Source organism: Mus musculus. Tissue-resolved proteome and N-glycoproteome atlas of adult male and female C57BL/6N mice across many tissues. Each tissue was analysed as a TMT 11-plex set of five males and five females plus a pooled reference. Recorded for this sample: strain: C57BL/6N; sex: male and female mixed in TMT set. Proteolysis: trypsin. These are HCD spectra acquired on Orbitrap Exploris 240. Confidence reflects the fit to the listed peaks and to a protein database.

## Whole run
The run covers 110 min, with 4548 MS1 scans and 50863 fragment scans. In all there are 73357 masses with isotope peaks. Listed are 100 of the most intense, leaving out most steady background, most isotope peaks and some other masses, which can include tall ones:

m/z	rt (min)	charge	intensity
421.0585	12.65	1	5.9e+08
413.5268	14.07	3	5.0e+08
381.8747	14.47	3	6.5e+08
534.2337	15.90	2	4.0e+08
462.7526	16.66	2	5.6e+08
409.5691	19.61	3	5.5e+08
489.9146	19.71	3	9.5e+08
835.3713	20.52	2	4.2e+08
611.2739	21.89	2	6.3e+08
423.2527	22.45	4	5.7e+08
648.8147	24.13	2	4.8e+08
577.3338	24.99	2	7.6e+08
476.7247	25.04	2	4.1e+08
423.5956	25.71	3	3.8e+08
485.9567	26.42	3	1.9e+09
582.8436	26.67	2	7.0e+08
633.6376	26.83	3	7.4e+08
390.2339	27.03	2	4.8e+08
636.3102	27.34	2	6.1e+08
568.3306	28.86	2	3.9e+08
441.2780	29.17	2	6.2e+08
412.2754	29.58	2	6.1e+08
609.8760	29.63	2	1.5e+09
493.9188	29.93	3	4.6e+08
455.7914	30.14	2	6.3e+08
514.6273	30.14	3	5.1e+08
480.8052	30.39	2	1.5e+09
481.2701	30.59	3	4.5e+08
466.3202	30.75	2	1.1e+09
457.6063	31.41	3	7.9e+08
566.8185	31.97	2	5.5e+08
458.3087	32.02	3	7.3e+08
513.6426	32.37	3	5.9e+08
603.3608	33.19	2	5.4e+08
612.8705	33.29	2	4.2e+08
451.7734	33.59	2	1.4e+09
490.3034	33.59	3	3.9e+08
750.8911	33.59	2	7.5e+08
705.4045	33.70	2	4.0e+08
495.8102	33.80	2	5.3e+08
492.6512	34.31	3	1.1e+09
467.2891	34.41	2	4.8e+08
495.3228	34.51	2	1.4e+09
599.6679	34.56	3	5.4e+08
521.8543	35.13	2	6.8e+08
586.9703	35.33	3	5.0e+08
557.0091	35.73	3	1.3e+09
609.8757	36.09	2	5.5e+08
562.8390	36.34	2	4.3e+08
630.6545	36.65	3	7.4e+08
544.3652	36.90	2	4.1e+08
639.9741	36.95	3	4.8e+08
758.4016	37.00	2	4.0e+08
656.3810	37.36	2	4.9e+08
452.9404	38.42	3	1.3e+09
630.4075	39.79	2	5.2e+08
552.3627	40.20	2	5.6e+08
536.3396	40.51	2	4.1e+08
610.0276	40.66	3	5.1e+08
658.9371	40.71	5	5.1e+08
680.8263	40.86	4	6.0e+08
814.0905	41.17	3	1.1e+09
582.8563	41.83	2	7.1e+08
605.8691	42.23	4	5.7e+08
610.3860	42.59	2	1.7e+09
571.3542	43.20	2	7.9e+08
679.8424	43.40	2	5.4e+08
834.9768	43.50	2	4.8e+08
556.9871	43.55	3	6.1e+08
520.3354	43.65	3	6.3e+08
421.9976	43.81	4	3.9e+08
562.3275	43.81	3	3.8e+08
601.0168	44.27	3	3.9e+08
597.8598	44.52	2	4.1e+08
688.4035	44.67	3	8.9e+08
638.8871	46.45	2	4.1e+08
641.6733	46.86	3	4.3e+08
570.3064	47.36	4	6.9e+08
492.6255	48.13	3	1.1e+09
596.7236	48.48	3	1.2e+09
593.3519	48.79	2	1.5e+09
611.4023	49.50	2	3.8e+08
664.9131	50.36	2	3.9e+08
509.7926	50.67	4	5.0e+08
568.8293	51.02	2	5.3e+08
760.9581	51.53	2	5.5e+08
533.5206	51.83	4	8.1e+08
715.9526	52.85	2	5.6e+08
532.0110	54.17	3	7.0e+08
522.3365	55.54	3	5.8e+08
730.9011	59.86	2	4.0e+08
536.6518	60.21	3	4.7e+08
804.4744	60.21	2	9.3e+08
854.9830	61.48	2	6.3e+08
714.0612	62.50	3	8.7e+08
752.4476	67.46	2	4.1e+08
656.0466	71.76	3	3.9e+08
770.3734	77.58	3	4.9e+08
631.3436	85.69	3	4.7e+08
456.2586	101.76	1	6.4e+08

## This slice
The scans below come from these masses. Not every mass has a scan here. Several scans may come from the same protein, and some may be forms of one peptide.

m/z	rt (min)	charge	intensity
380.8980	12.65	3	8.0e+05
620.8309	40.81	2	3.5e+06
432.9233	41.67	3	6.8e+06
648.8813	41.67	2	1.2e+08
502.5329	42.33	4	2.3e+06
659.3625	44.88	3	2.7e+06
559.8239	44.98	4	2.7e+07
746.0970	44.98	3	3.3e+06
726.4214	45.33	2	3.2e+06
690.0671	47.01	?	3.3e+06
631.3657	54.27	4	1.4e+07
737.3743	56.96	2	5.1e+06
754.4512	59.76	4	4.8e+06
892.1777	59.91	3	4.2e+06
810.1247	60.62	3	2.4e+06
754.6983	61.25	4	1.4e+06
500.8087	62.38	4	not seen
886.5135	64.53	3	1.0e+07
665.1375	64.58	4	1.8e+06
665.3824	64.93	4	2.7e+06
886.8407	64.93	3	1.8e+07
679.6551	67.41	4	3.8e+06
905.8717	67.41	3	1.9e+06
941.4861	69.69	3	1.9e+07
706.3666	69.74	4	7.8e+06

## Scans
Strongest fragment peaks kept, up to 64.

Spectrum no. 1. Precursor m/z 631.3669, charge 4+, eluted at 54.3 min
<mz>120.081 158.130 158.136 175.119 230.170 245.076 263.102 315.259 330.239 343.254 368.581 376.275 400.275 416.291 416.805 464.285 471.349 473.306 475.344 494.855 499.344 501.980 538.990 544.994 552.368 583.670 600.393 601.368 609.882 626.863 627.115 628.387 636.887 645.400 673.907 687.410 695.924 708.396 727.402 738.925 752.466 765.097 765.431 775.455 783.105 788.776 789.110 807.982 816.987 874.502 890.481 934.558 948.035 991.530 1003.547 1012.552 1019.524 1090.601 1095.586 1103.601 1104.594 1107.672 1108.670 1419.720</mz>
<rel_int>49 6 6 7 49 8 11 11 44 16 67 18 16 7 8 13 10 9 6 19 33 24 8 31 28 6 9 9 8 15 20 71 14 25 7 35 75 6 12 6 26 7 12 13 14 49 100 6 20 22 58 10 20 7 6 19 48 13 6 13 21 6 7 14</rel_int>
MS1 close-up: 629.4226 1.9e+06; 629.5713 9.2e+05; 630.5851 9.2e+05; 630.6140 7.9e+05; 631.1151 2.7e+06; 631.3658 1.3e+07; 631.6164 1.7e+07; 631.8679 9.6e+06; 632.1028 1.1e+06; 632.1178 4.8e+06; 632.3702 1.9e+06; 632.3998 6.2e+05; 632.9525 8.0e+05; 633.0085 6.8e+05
Likeliest peptide: (tmt)-LGVEFDEITADDRK(tmt)VK(tmt) - 99%
Source protein: Fatty acid-binding protein, adipocyte (Fabp4, P04117)
What each peak is:
376.275 y1
475.344 y2
416.805 y3(2+)
494.855 y4(2+)
330.239 y4(3+)
552.368 y5(2+)
368.581 y5(3+)
609.882 y6(2+)
645.400 y7(2+)
695.924 y8(2+)
464.285 y8(3+)
752.466 y9(2+)
501.980 y9(3+)
816.987 y10(2+)
544.994 y10(3+)
874.502 y11(2+)
948.035 y12(2+)
1012.552 y13(2+)
708.396 y14(3+)
1090.601 y15(2+)
727.402 y15(3+)
343.254 b1
400.275 b2
499.344 b3
628.387 b4
775.455 b5
890.481 b6
1019.524 b7
1419.720 b11
601.368 y6-NH3(2+)
636.887 y7-NH3(2+)
687.410 y8-NH3(2+)
807.982 y10-H2O(2+)
1003.547 y13-H2O(2+)
315.259 a1
471.349 a3
600.393 a4
991.530 a7
626.863 precursor-H2O(4+)
627.115 precursor-NH3(4+)
245.076 internal-DE
263.102 internal-FD
120.081 imm(F)
230.170 cleaved tag

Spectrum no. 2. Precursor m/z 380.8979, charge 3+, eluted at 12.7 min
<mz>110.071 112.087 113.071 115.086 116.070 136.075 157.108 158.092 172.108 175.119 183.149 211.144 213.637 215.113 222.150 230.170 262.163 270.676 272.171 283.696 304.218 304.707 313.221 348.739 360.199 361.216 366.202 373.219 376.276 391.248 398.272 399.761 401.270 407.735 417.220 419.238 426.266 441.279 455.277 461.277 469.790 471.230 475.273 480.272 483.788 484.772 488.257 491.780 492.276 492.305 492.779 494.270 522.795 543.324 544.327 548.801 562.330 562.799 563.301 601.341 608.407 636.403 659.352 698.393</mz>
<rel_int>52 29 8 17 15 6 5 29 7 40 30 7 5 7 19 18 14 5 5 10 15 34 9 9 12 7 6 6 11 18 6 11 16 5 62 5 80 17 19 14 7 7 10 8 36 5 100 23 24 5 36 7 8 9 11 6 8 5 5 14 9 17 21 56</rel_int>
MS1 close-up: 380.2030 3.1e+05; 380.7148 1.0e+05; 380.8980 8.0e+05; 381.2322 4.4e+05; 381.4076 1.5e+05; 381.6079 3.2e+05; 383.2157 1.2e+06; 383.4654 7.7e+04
Likeliest peptide: (tmt)-GRPIAGQGR - 99%
Source protein: Copper chaperone for superoxide dismutase (Ccs, Q9WU84)
What each peak is:
175.119 y1
360.199 y3
417.220 y4
488.257 y5
601.341 y6
698.393 y7
222.150 b2(2+)
270.676 b3(2+)
391.248 b6(2+)
455.277 b7(2+)
483.788 b8(2+)
157.108 y1-H2O
158.092 y1-NH3
215.113 y2-NH3
471.230 y5-NH3
419.238 y8-NH3(2+)
426.266 b2-NH3
213.637 b2-NH3(2+)
262.163 b3-NH3(2+)
636.403 b4-NH3
475.273 b8-NH3(2+)
183.149 internal-PI-CO
211.144 internal-PI
112.087 imm(R-NH3)
230.170 cleaved tag

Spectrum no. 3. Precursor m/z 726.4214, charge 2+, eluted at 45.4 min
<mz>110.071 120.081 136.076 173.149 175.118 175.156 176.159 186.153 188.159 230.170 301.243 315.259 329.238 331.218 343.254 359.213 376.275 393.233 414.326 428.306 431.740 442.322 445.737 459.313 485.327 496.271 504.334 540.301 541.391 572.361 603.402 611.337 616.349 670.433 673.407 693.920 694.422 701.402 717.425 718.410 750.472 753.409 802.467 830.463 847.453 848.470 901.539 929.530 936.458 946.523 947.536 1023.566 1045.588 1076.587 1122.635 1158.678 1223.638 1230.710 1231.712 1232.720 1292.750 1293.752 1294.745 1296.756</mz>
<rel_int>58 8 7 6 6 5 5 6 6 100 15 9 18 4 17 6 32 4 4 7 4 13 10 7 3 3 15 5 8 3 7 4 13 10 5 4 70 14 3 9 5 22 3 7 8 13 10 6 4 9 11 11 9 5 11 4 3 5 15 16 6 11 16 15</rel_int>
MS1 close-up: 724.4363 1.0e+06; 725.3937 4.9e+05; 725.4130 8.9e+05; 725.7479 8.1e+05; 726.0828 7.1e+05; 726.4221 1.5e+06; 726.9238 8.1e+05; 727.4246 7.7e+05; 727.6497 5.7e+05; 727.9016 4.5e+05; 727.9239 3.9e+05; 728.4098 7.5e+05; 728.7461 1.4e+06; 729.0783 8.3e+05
Likeliest peptide: (tmt)-LVVEC(cam)VM(ox)K(tmt) - 99%
Source protein: Fatty acid-binding protein, adipocyte (Fabp4, P04117)
What each peak is:
376.275 y1
343.254 b1
442.322 b2
541.391 b3
670.433 b4
830.463 b5
929.530 b6
459.313 y2-CH4SO
718.410 y4-CH4SO
847.453 y5-CH4SO
946.523 y6-CH4SO
1045.588 y7-CH4SO
315.259 a1
414.326 a2
802.467 a5
901.539 a6
694.422 precursor-CH4SO(2+)
230.170 cleaved tag

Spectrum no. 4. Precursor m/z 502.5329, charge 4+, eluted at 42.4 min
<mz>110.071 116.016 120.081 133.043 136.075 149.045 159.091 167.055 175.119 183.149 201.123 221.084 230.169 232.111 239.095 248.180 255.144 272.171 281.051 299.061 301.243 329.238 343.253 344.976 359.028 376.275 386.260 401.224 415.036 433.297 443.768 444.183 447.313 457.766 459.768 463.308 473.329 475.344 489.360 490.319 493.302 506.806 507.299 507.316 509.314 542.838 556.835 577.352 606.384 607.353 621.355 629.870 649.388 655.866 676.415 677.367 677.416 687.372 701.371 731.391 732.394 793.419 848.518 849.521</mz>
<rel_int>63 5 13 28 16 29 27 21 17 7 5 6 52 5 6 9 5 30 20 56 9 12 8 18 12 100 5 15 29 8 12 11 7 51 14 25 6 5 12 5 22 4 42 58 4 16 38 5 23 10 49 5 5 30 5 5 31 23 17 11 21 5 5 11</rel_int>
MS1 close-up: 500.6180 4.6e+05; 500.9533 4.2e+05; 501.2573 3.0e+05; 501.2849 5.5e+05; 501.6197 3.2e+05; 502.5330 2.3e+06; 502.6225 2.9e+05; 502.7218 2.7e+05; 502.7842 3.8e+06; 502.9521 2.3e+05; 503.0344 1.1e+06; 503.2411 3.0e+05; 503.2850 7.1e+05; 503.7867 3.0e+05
Likeliest peptide: RDGDK(tmt)LVVEC(cam)VMK(tmt) - 99%
Source protein: Fatty acid-binding protein, adipocyte (Fabp4, P04117)
What each peak is:
376.275 y1
507.316 y2
606.384 y3
444.183 b4
401.224 b5(2+)
457.766 b6(2+)
507.299 b7(2+)
556.835 b8(2+)
621.355 b9(2+)
701.371 b10(2+)
133.043 imm(C(cam))
230.169 cleaved tag

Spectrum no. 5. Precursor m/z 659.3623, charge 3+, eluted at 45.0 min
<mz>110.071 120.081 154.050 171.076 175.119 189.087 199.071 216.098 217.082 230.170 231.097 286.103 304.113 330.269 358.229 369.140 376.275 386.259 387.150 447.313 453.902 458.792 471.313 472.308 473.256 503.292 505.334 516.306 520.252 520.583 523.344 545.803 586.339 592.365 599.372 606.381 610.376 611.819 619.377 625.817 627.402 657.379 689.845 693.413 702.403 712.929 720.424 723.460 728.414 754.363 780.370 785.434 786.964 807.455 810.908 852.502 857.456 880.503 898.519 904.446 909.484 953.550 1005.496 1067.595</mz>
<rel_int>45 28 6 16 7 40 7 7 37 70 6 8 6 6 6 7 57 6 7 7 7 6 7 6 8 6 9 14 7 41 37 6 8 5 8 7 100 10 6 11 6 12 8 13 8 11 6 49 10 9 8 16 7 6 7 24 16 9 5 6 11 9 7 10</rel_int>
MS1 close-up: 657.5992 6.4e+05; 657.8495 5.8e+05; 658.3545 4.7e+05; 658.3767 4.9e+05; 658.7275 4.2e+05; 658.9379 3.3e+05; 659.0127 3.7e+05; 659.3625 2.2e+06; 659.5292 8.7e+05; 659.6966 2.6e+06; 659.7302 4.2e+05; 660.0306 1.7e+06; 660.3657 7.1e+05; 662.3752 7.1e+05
Likeliest peptide: SESTFK(tmt)NTEISFK(tmt) - 99%
Source protein: Fatty acid-binding protein, adipocyte (Fabp4, P04117)
What each peak is:
376.275 y1
523.344 y2
610.376 y3
723.460 y4
852.502 y5
953.550 y6
1067.595 y7
712.929 y8(2+)
880.503 y11(2+)
217.082 b2
304.113 b3
909.484 b6
505.334 y2-H2O
592.365 y3-H2O
199.071 b2-H2O
286.103 b3-H2O
387.150 b4-H2O
189.087 a2
216.098 internal-NT
231.097 internal-TE
472.308 internal-K(tmt)N
606.381 internal-TFK(tmt)
619.377 internal-FK(tmt)N
693.413 internal-STFK(tmt)
702.403 internal-K(tmt)NTE
720.424 internal-TFK(tmt)N
120.081 imm(F)
230.170 cleaved tag

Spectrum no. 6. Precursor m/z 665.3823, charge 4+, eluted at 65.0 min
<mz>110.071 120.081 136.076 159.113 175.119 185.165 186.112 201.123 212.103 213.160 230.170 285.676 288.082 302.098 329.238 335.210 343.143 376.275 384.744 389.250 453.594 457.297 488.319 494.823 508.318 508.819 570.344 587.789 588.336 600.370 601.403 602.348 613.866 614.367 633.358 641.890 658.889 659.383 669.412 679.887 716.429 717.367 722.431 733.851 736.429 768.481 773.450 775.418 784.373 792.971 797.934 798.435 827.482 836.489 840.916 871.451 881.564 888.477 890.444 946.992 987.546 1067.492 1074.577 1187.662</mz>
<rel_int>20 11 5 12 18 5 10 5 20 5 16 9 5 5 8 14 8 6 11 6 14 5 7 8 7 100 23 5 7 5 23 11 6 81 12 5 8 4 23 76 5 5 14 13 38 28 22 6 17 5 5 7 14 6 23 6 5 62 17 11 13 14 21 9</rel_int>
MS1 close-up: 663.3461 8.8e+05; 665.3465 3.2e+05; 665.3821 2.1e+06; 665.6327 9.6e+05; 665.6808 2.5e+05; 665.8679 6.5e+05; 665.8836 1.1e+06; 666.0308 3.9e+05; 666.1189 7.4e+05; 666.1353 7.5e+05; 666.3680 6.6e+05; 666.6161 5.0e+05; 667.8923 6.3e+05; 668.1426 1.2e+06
Likeliest peptide: (tmt)-VAGMAK(tmt)PNMIISVN(deam)GDLVTIR - 99%
Source protein: Fatty acid-binding protein, adipocyte (Fabp4, P04117)
What each peak is:
175.119 y1
389.250 y3
488.319 y4
601.403 y5
716.429 y6
773.450 y7
888.477 y8
987.546 y9
1074.577 y10
1187.662 y11
329.238 b1
457.297 b3
588.336 b4
508.819 b6(2+)
614.367 b8(2+)
679.887 b9(2+)
736.429 b10(2+)
792.971 b11(2+)
836.489 b12(2+)
871.451 y8-NH3
827.482 b12-H2O(2+)
185.165 internal-LV-CO
201.123 internal-IS
212.103 internal-PN
213.160 internal-LV
288.082 internal-N(deam)GD
343.143 internal-PNM
230.170 cleaved tag

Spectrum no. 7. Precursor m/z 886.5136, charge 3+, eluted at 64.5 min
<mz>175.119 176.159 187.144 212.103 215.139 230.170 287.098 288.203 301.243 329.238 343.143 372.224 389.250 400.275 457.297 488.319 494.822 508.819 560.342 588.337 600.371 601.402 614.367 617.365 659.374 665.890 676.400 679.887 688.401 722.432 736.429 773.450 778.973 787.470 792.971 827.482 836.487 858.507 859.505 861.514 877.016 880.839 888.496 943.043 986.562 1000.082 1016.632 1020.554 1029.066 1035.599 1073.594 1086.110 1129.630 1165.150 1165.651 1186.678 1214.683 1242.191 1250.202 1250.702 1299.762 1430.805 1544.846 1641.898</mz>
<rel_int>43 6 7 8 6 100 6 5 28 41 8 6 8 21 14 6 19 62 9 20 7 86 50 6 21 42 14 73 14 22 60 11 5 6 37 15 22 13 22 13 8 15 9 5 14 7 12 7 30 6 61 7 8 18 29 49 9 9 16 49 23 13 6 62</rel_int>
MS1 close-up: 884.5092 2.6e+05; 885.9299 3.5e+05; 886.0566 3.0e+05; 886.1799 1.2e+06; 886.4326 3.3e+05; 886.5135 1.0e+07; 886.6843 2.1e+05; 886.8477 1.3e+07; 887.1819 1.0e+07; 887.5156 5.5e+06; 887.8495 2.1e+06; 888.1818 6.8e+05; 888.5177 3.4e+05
Compared with scan 6, the neutral mass is about 0.98 Da lighter. Shared peaks include that scan's b10(2+), b11(2+), b12(2+), y1, y3, y4, y5 and y7. Moved by the same mass: that scan's y9 to 986.562, y10 to 1073.594, y11 to 1186.678.
Likeliest peptide: (tmt)-VAGMAK(tmt)PNMIISVNGDLVTIR - 99%
Source protein: Fatty acid-binding protein, adipocyte (Fabp4, P04117)
What each peak is:
175.119 y1
288.203 y2
389.250 y3
488.319 y4
601.402 y5
773.450 y7
986.562 y9
1073.594 y10
1186.678 y11
1299.762 y12
1430.805 y13
1544.846 y14
1641.898 y15
1000.082 y16(2+)
1035.599 y17(2+)
1129.630 y19(2+)
1165.150 y20(2+)
329.238 b1
400.275 b2
457.297 b3
588.337 b4
659.374 b5
1016.632 b6
508.819 b6(2+)
614.367 b8(2+)
679.887 b9(2+)
736.429 b10(2+)
792.971 b11(2+)
836.487 b12(2+)
943.043 b14(2+)
1029.066 b16(2+)
372.224 y3-NH3
827.482 b12-H2O(2+)
877.016 b13-H2O(2+)
1020.554 b16-NH3(2+)
301.243 a1
560.342 a4
880.839 precursor-NH3(3+)
187.144 internal-TI-CO
212.103 internal-PN
215.139 internal-TI
287.098 internal-NGD
343.143 internal-PNM
617.365 internal-GMAK(tmt)
230.170 cleaved tag
1165.651 y20(2+) M+1

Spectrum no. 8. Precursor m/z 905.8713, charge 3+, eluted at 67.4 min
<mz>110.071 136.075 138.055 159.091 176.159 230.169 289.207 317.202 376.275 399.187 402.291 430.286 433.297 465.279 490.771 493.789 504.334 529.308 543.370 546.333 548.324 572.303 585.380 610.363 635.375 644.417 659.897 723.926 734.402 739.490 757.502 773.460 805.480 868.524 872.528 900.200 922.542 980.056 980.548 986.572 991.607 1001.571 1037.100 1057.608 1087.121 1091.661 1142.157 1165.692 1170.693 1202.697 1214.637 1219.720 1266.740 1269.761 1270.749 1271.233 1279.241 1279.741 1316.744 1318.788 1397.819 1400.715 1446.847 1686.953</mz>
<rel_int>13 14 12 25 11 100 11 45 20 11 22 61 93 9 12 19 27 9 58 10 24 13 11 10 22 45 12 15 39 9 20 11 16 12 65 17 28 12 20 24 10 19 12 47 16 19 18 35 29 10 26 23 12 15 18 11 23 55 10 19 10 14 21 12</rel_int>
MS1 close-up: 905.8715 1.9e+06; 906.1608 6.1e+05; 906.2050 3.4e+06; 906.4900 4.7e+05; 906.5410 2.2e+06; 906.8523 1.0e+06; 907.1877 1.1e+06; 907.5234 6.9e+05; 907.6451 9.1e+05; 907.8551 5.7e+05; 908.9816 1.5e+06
Likeliest peptide: (tmt)-SIITLDGGALVQVQK(tmt)WDGK(tmt) - 99%
Source protein: Fatty acid-binding protein, adipocyte (Fabp4, P04117)
What each peak is:
376.275 y1
433.297 y2
548.324 y3
734.402 y4
1091.661 y5
546.333 y5(2+)
1219.720 y6
610.363 y6(2+)
1318.788 y7
659.897 y7(2+)
1446.847 y8
723.926 y8(2+)
773.460 y9(2+)
922.542 y13(2+)
980.056 y14(2+)
1087.121 y16(2+)
317.202 b1
430.286 b2
543.370 b3
644.417 b4
757.502 b5
872.528 b6
986.572 b8
1057.608 b9
1170.693 b10
1269.761 b11
1397.819 b12
991.607 b15(2+)
1142.157 b17(2+)
1202.697 y6-NH3
739.490 b5-H2O
289.207 a1
402.291 a2
900.200 precursor-NH3(3+)
159.091 imm(W)
230.169 cleaved tag

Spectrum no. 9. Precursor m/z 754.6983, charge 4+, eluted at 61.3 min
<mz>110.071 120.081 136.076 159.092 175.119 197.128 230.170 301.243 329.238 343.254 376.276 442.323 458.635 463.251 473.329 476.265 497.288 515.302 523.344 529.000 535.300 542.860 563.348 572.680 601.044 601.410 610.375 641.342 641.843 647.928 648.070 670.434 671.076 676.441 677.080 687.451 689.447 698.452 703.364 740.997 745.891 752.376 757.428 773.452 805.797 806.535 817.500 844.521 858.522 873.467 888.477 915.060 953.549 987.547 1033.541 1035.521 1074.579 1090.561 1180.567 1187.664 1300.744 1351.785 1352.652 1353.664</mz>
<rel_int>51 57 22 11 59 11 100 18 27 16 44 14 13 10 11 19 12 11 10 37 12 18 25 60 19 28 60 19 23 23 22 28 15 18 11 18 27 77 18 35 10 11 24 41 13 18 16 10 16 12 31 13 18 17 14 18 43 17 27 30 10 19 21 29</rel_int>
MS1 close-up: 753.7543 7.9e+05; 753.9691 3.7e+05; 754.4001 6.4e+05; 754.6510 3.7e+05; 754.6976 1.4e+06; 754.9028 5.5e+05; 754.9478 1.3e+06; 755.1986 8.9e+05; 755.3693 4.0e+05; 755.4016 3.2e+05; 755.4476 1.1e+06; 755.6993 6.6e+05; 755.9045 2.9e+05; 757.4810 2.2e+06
Compared with scan 6, this peptide measures about 357.26 Da heavier. Recurring here: that scan's y1, y7, y8, y9, y10 and y11. Shifted by that mass, divided by the ion's charge: that scan's b6(2+) to 687.451 (b7(2+) here), b9(2+) to 858.522 (b10(2+) here), b10(2+) to 915.060 (b11(2+) here).
Likeliest peptide: (tmt)-K(tmt)VAGMAK(tmt)PNMIISVN(deam)GDLVTIR - 90%
Source protein: Fatty acid-binding protein, adipocyte (Fabp4, P04117)
What each peak is:
175.119 y1
773.452 y7
888.477 y8
987.547 y9
1074.579 y10
1187.664 y11
1300.744 y12
687.451 b7(2+)
458.635 b7(3+)
529.000 b9(3+)
858.522 b10(2+)
572.680 b10(3+)
915.060 b11(2+)
610.375 b11(3+)
648.070 b12(3+)
677.080 b13(3+)
805.797 b17(3+)
230.170 cleaved tag

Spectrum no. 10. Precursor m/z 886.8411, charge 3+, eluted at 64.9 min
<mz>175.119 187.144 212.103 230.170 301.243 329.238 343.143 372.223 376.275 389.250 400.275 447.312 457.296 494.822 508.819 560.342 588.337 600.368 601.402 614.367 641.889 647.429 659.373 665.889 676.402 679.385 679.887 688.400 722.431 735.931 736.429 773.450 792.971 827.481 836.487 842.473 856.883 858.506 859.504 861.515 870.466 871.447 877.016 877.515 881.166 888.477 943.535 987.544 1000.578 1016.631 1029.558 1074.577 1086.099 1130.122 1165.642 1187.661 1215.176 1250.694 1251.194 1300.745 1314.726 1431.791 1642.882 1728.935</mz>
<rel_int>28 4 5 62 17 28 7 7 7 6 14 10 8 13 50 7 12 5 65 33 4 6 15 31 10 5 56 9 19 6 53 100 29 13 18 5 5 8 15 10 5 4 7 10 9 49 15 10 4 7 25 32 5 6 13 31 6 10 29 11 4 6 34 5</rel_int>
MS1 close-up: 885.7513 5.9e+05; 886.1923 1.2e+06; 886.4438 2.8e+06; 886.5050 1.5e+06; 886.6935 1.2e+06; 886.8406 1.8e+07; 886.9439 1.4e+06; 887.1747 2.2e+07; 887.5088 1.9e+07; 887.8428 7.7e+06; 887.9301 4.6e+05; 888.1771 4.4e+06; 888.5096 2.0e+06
Same neutral mass as scan 6, in a different charge state and at about the same time. The peaks in common include scan 6's y1, y3, y5, y7, y8, y9, y10 and y11.
Likeliest peptide: (tmt)-VAGMAK(tmt)PNMIISVN(deam)GDLVTIR - 99%
Source protein: Fatty acid-binding protein, adipocyte (Fabp4, P04117)
What each peak is:
175.119 y1
389.250 y3
601.402 y5
773.450 y7
888.477 y8
987.544 y9
1074.577 y10
1187.661 y11
1300.745 y12
1431.791 y13
1642.882 y15
1000.578 y16(2+)
1130.122 y19(2+)
1165.642 y20(2+)
329.238 b1
400.275 b2
457.296 b3
588.337 b4
659.373 b5
1016.631 b6
508.819 b6(2+)
614.367 b8(2+)
679.887 b9(2+)
736.429 b10(2+)
792.971 b11(2+)
836.487 b12(2+)
943.535 b14(2+)
1029.558 b16(2+)
1086.099 b17(2+)
372.223 y3-NH3
870.466 y8-H2O
871.447 y8-NH3
827.481 b12-H2O(2+)
877.016 b13-H2O(2+)
877.515 b13-NH3(2+)
301.243 a1
560.342 a4
881.166 precursor-NH3(3+)
212.103 internal-PN
343.143 internal-PNM
230.170 cleaved tag

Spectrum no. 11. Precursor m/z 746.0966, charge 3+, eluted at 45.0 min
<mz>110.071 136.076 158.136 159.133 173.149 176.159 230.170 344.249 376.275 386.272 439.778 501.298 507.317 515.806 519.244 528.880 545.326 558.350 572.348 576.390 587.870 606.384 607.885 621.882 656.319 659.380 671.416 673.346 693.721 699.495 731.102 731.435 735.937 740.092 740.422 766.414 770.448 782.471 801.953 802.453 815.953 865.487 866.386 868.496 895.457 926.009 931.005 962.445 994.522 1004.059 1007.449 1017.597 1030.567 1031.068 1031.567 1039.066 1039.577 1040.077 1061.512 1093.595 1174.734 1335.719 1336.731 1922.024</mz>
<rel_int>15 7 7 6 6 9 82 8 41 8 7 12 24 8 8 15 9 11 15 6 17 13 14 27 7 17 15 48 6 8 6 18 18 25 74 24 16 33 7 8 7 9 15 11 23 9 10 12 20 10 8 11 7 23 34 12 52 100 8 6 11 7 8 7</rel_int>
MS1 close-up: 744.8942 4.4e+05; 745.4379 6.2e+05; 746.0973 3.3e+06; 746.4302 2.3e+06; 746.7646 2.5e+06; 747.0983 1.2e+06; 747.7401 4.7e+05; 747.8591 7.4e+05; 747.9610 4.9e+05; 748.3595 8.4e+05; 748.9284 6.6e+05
Against scan 4, the neutral mass is about 229.17 Da heavier. Recurring here: that scan's y1, y2 and y3. Shifted by that mass, divided by the ion's charge: that scan's b4 to 673.346, b5(2+) to 515.806, b6(2+) to 572.348, b7(2+) to 621.882, b8(2+) to 671.416.
Likeliest peptide: (tmt)-RDGDK(tmt)LVVEC(cam)VMK(tmt) - 99%
Source protein: Fatty acid-binding protein, adipocyte (Fabp4, P04117)
What each peak is:
376.275 y1
507.317 y2
606.384 y3
766.414 y4
895.457 y5
994.522 y6
1093.595 y7
782.471 y9(2+)
868.496 y11(2+)
926.009 y12(2+)
386.272 b1
501.298 b2
673.346 b4
515.806 b5(2+)
572.348 b6(2+)
621.882 b7(2+)
671.416 b8(2+)
735.937 b9(2+)
815.953 b10(2+)
865.487 b11(2+)
931.005 b12(2+)
656.319 b4-NH3
740.092 precursor-H2O(3+)
740.422 precursor-NH3(3+)
230.170 cleaved tag

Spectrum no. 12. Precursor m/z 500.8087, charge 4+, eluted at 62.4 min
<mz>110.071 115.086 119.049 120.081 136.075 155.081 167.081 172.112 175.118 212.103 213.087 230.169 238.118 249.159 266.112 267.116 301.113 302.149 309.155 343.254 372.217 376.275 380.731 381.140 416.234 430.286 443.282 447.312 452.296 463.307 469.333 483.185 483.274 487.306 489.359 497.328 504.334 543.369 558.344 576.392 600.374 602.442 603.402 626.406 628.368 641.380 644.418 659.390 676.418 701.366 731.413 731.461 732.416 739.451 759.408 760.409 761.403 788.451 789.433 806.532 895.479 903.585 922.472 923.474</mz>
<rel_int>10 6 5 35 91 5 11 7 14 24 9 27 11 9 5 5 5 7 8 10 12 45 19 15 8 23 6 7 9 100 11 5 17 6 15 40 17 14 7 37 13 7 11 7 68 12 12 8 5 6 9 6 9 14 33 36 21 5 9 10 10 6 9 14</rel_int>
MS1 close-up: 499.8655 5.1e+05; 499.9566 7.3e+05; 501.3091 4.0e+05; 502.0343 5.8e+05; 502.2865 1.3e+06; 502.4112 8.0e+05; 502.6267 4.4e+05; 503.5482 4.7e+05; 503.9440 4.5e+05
Compared with scan 8, this peptide measures about 715.39 Da lighter. The peaks in common include scan 8's b2, b3, b4 and y1. Shifted by that mass: that scan's y6 to 504.334 (y2 here), y7 to 603.402 (y3 here), y8 to 731.461 (y4 here).
Likeliest peptide: (tmt)-SIITLDGGALVQVQK(tmt) - 90%
Source protein: Fatty acid-binding protein, adipocyte (Fabp4, P04117)
What each peak is:
376.275 y1
504.334 y2
603.402 y3
731.461 y4
430.286 b2
543.369 b3
644.418 b4
487.306 y2-NH3
626.406 b4-H2O
230.169 cleaved tag

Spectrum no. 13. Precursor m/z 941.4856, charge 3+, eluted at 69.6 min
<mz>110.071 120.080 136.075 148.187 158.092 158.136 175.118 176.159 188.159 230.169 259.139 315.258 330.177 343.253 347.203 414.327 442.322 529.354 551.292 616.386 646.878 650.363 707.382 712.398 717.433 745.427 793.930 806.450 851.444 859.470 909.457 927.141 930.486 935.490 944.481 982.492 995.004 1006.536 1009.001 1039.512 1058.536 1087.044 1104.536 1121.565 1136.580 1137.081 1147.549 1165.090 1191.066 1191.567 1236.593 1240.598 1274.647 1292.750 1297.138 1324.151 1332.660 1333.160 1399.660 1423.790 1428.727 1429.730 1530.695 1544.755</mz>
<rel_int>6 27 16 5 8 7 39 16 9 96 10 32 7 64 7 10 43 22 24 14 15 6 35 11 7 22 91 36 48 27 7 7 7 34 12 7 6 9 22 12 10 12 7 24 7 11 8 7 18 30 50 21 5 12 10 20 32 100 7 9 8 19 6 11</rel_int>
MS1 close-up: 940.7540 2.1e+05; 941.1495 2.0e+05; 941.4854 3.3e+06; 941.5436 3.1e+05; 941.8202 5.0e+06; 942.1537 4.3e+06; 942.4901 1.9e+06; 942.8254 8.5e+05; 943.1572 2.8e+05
Likeliest peptide: (tmt)-LVSSENFDDYMK(tmt)EVGVGFATR - 99%
Source protein: Fatty acid-binding protein, adipocyte (Fabp4, P04117)
What each peak is:
175.118 y1
347.203 y3
551.292 y5
650.363 y6
707.382 y7
806.450 y8
935.490 y9
1292.750 y10
646.878 y10(2+)
1423.790 y11
712.398 y11(2+)
793.930 y12(2+)
851.444 y13(2+)
982.492 y15(2+)
1039.512 y16(2+)
1147.549 y18(2+)
1191.066 y19(2+)
1240.598 y20(2+)
343.253 b1
442.322 b2
529.354 b3
616.386 b4
745.427 b5
859.470 b6
1006.536 b7
1121.565 b8
1236.593 b9
1399.660 b10
1530.695 b11
944.481 b12(2+)
1009.001 b13(2+)
1058.536 b14(2+)
1087.044 b15(2+)
1136.580 b16(2+)
1165.090 b17(2+)
158.092 y1-NH3
259.139 y2-NH3
330.177 y3-NH3
1104.536 b8-NH3
315.258 a1
414.327 a2
717.433 a5
120.080 imm(F)
136.075 imm(Y)
230.169 cleaved tag
1137.081 b16(2+) M+1
1191.567 y19(2+) M+1

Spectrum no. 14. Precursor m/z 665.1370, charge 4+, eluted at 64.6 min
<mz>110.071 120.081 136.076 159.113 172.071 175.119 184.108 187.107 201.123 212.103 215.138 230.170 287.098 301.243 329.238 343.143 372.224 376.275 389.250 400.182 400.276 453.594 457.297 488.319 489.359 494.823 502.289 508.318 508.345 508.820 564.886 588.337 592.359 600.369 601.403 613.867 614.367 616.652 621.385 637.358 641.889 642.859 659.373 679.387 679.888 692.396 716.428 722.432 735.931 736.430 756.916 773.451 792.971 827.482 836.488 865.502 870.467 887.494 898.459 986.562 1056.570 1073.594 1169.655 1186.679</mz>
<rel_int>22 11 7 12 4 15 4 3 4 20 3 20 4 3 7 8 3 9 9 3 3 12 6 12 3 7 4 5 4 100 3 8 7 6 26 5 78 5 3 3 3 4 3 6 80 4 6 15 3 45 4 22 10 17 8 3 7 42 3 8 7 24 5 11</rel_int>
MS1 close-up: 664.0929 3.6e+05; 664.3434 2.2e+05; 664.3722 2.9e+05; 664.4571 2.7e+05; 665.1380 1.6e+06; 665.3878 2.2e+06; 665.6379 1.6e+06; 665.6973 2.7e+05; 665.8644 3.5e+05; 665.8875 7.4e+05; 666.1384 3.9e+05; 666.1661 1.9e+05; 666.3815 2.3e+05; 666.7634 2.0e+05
Same neutral mass as scan 7, in a different charge state and at about the same time. The peaks in common include scan 7's y1, y3, y4, y5, y7, y9, y10 and y11.
Likeliest peptide: (tmt)-VAGMAK(tmt)PNMIISVNGDLVTIR - 99%
Source protein: Fatty acid-binding protein, adipocyte (Fabp4, P04117)
What each peak is:
175.119 y1
389.250 y3
488.319 y4
601.403 y5
716.428 y6
773.451 y7
887.494 y8
986.562 y9
1073.594 y10
1186.679 y11
329.238 b1
400.276 b2
457.297 b3
588.337 b4
659.373 b5
508.820 b6(2+)
614.367 b8(2+)
679.888 b9(2+)
736.430 b10(2+)
792.971 b11(2+)
836.488 b12(2+)
372.224 y3-NH3
870.467 y8-NH3
1056.570 y10-NH3
1169.655 y11-NH3
827.482 b12-H2O(2+)
301.243 a1
159.113 internal-SV-CO
172.071 internal-NG
184.108 internal-PN-CO
187.107 internal-SV
201.123 internal-IS
212.103 internal-PN
215.138 internal-TI
287.098 internal-NGD
343.143 internal-PNM
400.182 internal-NGDL
230.170 cleaved tag

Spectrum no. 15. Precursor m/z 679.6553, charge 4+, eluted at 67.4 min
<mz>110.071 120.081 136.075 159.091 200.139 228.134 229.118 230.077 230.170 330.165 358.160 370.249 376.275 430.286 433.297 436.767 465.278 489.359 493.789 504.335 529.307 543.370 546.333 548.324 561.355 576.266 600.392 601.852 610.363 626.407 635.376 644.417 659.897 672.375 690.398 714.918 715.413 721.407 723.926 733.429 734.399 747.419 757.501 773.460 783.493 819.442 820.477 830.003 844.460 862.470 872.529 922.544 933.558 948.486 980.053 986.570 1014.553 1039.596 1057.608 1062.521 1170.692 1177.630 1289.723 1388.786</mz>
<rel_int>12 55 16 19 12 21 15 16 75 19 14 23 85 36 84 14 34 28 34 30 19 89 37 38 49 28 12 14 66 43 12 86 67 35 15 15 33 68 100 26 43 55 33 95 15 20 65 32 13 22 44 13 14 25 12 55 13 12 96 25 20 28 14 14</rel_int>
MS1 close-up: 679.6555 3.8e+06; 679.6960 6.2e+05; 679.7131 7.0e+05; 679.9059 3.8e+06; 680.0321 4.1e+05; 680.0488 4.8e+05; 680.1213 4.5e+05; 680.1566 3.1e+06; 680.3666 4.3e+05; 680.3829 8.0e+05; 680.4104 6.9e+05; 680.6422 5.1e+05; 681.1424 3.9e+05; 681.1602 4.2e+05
Same neutral mass as scan 8, in a different charge state and at about the same time. Shared peaks include scan 8's y4, y5(2+), y6(2+), y7(2+), y8(2+), y9(2+), y13(2+) and y14(2+).
Likeliest peptide: (tmt)-SIITLDGGALVQVQK(tmt)WDGK(tmt) - 99%
Source protein: Fatty acid-binding protein, adipocyte (Fabp4, P04117)
What each peak is:
376.275 y1
433.297 y2
548.324 y3
734.399 y4
546.333 y5(2+)
610.363 y6(2+)
659.897 y7(2+)
723.926 y8(2+)
773.460 y9(2+)
830.003 y10(2+)
922.544 y13(2+)
980.053 y14(2+)
430.286 b2
543.370 b3
644.417 b4
757.501 b5
872.529 b6
986.570 b8
1057.608 b9
1170.692 b10
601.852 y6-NH3(2+)
714.918 y8-H2O(2+)
715.413 y8-NH3(2+)
626.407 b4-H2O
1039.596 b9-H2O
200.139 internal-VQ-CO
228.134 internal-VQ
229.118 internal-LD
230.077 internal-DGG
330.165 internal-TLD
159.091 imm(W)
230.170 cleaved tag
Probable co-eluting peptide: (tmt)-YTLNVLEDLGEGQK(tmt)/3 at m/z 679.71, with y2 504.335, y3 561.355, y4 690.398, b4 721.407, y5 747.419, b5 820.477, b6 933.558, b8 1177.630

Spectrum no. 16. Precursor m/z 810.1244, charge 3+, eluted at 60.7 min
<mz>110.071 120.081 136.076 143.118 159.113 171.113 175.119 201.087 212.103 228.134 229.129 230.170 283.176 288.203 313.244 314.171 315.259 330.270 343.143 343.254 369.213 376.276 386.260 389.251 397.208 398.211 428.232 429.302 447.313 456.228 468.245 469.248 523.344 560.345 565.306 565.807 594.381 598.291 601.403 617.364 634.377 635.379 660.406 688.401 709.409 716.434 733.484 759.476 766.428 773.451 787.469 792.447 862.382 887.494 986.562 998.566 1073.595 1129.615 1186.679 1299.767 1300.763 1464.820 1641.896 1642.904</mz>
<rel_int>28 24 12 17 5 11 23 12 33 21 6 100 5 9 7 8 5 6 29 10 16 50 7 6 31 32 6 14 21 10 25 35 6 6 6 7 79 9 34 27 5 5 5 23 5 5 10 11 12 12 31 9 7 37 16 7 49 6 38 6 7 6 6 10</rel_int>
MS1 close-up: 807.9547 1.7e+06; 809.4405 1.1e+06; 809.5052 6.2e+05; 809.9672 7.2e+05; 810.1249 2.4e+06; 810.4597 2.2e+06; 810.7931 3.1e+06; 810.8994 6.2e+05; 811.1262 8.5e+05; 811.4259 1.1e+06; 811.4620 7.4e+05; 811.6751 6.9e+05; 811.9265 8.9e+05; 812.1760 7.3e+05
Relative to scan 14, the neutral mass is about 229.17 Da lighter. Recurring here: that scan's y3, y5, y6, y7, y8, y9, y10 and y11. Shifted by that mass, divided by the ion's charge: that scan's b2 to 171.113, b3 to 228.134, b9(2+) to 565.306.
Likeliest peptide: VAGMAK(tmt)PNMIISVNGDLVTIR - 99%
Source protein: Fatty acid-binding protein, adipocyte (Fabp4, P04117)
What each peak is:
175.119 y1
288.203 y2
389.251 y3
601.403 y5
716.434 y6
773.451 y7
887.494 y8
986.562 y9
1073.595 y10
1186.679 y11
1299.767 y12
1641.896 y15
171.113 b2
228.134 b3
787.469 b6
998.566 b8
1129.615 b9
565.306 b9(2+)
143.118 a2
759.476 a6
343.143 internal-PNM
456.228 internal-PNMI
560.345 internal-MAK(tmt)
617.364 internal-GMAK(tmt)
230.170 cleaved tag
565.807 b9(2+) M+1
1300.763 y12 M+1
1642.904 y15 M+1

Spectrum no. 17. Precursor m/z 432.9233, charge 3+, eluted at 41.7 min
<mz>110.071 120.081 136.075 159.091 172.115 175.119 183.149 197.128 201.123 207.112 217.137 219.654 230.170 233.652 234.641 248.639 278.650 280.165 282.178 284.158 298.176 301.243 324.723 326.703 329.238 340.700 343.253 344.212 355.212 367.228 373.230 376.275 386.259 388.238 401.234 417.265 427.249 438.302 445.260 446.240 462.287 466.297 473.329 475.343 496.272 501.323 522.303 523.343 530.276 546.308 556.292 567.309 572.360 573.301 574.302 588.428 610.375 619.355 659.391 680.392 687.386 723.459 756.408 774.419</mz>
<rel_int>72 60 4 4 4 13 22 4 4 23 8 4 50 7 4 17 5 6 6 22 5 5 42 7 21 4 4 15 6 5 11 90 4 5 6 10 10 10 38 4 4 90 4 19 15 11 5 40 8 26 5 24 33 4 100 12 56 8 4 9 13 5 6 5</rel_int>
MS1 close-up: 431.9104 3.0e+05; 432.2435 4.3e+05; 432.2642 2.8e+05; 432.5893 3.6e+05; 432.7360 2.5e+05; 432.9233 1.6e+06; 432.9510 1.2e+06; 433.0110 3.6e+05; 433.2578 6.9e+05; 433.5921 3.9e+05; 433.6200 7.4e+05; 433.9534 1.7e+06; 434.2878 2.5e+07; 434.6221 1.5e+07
Relative to scan 5, the neutral mass is about 679.32 Da lighter. The peaks in common include that scan's y1, y2, y3 and y4.
Likeliest peptide: (tmt)-NTEISFK(tmt) - 99%
Source protein: Fatty acid-binding protein, adipocyte (Fabp4, P04117) (or a close relative)
What each peak is:
376.275 y1
523.343 y2
610.375 y3
723.459 y4
344.212 b1
445.260 b2
574.302 b3
687.386 b4
774.419 b5
556.292 b3-H2O
756.408 b5-H2O
417.265 a2
546.308 a3
659.391 a4
427.249 precursor-NH3(3+)
201.123 internal-IS
120.081 imm(F)
230.170 cleaved tag

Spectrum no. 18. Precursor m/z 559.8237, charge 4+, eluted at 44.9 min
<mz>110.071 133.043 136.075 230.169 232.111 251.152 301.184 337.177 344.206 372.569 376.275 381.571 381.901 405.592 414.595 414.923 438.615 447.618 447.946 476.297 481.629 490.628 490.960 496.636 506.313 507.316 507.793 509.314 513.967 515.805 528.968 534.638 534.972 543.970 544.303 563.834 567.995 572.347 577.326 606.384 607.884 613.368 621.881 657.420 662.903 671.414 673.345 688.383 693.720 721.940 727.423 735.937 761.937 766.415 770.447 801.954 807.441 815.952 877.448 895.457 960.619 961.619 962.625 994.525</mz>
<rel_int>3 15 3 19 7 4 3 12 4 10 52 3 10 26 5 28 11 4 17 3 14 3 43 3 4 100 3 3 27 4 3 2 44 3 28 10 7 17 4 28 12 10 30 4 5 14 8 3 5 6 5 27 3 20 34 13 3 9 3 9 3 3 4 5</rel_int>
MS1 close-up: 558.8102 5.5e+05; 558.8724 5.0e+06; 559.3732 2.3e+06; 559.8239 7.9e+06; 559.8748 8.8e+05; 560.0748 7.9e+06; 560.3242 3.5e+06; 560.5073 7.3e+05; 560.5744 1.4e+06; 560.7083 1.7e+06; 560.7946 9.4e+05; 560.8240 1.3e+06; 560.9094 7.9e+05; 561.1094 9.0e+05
The same neutral mass as scan 11, in a different charge state and at about the same time. Shared peaks include scan 11's b9(2+), b10(2+), y1, y2, y3, y4, y5 and y6.
Likeliest peptide: (tmt)-RDGDK(tmt)LVVEC(cam)VMK(tmt) - 99%
Source protein: Fatty acid-binding protein, adipocyte (Fabp4, P04117)
What each peak is:
376.275 y1
507.316 y2
606.384 y3
766.415 y4
895.457 y5
994.525 y6
251.152 b2(2+)
673.345 b4
337.177 b4(2+)
515.805 b5(2+)
344.206 b5(3+)
572.347 b6(2+)
381.901 b6(3+)
621.881 b7(2+)
414.923 b7(3+)
671.414 b8(2+)
447.946 b8(3+)
735.937 b9(2+)
490.960 b9(3+)
815.952 b10(2+)
544.303 b10(3+)
577.326 b11(3+)
877.448 y5-H2O
563.834 b6-NH3(2+)
613.368 b7-NH3(2+)
662.903 b8-NH3(2+)
727.423 b9-NH3(2+)
807.441 b10-NH3(2+)
133.043 imm(C(cam))
230.169 cleaved tag

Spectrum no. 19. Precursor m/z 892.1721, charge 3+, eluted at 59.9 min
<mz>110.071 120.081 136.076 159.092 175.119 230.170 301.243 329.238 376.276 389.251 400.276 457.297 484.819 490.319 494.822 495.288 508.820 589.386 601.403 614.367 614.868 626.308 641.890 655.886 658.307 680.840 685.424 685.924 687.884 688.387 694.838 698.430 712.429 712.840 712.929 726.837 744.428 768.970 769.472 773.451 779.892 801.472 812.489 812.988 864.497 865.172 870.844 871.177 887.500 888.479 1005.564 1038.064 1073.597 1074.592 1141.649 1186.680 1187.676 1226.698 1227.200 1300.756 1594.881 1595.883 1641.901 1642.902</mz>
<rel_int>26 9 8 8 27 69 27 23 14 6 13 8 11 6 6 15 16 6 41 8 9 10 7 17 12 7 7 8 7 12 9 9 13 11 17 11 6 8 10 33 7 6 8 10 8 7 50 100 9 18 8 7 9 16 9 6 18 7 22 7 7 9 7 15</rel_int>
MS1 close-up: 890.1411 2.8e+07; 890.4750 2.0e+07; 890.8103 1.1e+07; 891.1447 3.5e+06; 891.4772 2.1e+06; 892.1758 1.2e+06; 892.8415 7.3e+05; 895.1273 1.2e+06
Against scan 10, the neutral mass is about 15.99 Da heavier. Shared peaks include scan 10's b6(2+), b8(2+), y1, y3, y5, y7, y8 and y12. Shifted by that mass, divided by the ion's charge: that scan's b9(2+) to 687.884, b10(2+) to 744.428.
Likeliest peptide: (tmt)-VAGMAK(tmt)PNM(ox)IISVN(deam)GDLVTIR - 80% or (tmt)-VAGM(ox)AK(tmt)PNMIISVN(deam)GDLVTIR - 10% or (tmt)-VAGMAK(tmt)P(ox)NMIISVN(deam)GDLVTIR - 5%
Source protein: Fatty acid-binding protein, adipocyte (Fabp4, P04117)
What each peak is for the leading candidate:
175.119 y1
389.251 y3
601.403 y5
773.451 y7
888.479 y8
1300.756 y12
329.238 b1
400.276 b2
457.297 b3
508.820 b6(2+)
614.367 b8(2+)
687.884 b9(2+)
744.428 b10(2+)
1594.881 y15-CH4SO
301.243 a1
870.844 precursor-CH4SO(3+)
230.170 cleaved tag
614.868 b8(2+) M+1
871.177 precursor-CH4SO(3+) M+1
1595.883 y15-CH4SO M+1

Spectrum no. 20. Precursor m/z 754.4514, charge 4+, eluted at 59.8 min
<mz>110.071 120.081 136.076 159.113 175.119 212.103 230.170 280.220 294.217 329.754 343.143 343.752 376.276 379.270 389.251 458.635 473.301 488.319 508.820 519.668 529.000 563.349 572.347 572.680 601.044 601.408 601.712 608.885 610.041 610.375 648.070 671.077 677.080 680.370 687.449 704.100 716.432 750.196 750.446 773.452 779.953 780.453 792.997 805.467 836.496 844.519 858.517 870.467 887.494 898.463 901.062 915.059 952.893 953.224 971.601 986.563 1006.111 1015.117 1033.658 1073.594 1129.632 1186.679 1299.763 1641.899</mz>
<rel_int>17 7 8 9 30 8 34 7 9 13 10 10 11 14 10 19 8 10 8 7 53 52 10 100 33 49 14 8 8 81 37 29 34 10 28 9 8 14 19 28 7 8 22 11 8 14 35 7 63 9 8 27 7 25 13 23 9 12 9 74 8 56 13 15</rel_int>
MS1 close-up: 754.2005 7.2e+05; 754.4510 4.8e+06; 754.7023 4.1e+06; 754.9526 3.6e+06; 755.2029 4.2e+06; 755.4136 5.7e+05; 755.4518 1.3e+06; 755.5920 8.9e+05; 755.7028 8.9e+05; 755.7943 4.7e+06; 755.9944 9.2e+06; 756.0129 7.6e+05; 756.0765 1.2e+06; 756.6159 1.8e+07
Relative to scan 9, this peptide measures about 0.99 Da lighter. Recurring here: that scan's b10(2+), b10(3+), b11(2+), b11(3+), b12(3+), b13(3+), y1 and y7. Shifted by that mass, divided by the ion's charge: scan 9's b17(3+) to 805.467, y8 to 887.494, y9 to 986.563, y10 to 1073.594, y11 to 1186.679.
Likeliest peptide: (tmt)-K(tmt)VAGMAK(tmt)PNMIISVNGDLVTIR - 99%
Source protein: Fatty acid-binding protein, adipocyte (Fabp4, P04117)
What each peak is:
175.119 y1
389.251 y3
488.319 y4
601.408 y5
716.432 y6
773.452 y7
887.494 y8
986.563 y9
1073.594 y10
1186.679 y11
1299.763 y12
1641.899 y15
1129.632 y19(2+)
294.217 b1(2+)
343.752 b2(2+)
379.270 b3(2+)
473.301 b5(2+)
508.820 b6(2+)
687.449 b7(2+)
458.635 b7(3+)
792.997 b9(2+)
529.000 b9(3+)
858.517 b10(2+)
572.680 b10(3+)
915.059 b11(2+)
610.375 b11(3+)
971.601 b12(2+)
648.070 b12(3+)
1015.117 b13(2+)
677.080 b13(3+)
805.467 b17(3+)
870.467 y8-NH3
1006.111 b13-H2O(2+)
750.196 precursor-NH3(4+)
212.103 internal-PN
343.143 internal-PNM
230.170 cleaved tag
750.446 precursor-NH3(4+) M+1

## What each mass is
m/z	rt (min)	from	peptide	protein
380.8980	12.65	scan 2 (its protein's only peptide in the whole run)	(tmt)-GRPIAGQGR	Ccs (rests on one peptide)
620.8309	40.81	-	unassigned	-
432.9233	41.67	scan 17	(tmt)-NTEISFK(tmt)	Fabp4 (or a close relative)
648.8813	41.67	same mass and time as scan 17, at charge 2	(tmt)-NTEISFK(tmt)	Fabp4 (or a close relative)
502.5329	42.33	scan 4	RDGDK(tmt)LVVEC(cam)VMK(tmt)	Fabp4
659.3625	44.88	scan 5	SESTFK(tmt)NTEISFK(tmt)	Fabp4
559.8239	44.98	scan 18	(tmt)-RDGDK(tmt)LVVEC(cam)VMK(tmt)	Fabp4
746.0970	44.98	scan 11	(tmt)-RDGDK(tmt)LVVEC(cam)VMK(tmt)	Fabp4
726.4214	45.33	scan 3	(tmt)-LVVEC(cam)VM(ox)K(tmt)	Fabp4
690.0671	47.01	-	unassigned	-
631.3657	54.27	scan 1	(tmt)-LGVEFDEITADDRK(tmt)VK(tmt)	Fabp4
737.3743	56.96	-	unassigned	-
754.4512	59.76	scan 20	(tmt)-K(tmt)VAGMAK(tmt)PNMIISVNGDLVTIR	Fabp4
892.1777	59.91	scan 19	(tmt)-VAGMAK(tmt)PNM(ox)IISVN(deam)GDLVTIR (site uncertain)	Fabp4
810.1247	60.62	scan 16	VAGMAK(tmt)PNMIISVNGDLVTIR	Fabp4
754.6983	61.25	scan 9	(tmt)-K(tmt)VAGMAK(tmt)PNMIISVN(deam)GDLVTIR	Fabp4
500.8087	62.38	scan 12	(tmt)-SIITLDGGALVQVQK(tmt)	Fabp4
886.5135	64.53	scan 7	(tmt)-VAGMAK(tmt)PNMIISVNGDLVTIR	Fabp4
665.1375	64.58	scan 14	(tmt)-VAGMAK(tmt)PNMIISVNGDLVTIR	Fabp4
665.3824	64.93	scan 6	(tmt)-VAGMAK(tmt)PNMIISVN(deam)GDLVTIR	Fabp4
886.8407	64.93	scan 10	(tmt)-VAGMAK(tmt)PNMIISVN(deam)GDLVTIR	Fabp4
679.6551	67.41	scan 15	(tmt)-SIITLDGGALVQVQK(tmt)WDGK(tmt)	Fabp4
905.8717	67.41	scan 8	(tmt)-SIITLDGGALVQVQK(tmt)WDGK(tmt)	Fabp4
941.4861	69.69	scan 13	(tmt)-LVSSENFDDYMK(tmt)EVGVGFATR	Fabp4
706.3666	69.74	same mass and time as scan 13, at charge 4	(tmt)-LVSSENFDDYMK(tmt)EVGVGFATR	Fabp4

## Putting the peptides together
- Scans 1, 3, 4, 5, 6, 7, 8, 9, 10, 11, 12, 13, 14, 15, 16, 17, 18, 19 and 20: 10 peptides of Fatty acid-binding protein, adipocyte (Fabp4, P04117). These scans cover residues 11-101 and 109-121 of its 132 residues. 1 of the peptides could also come from a close relative.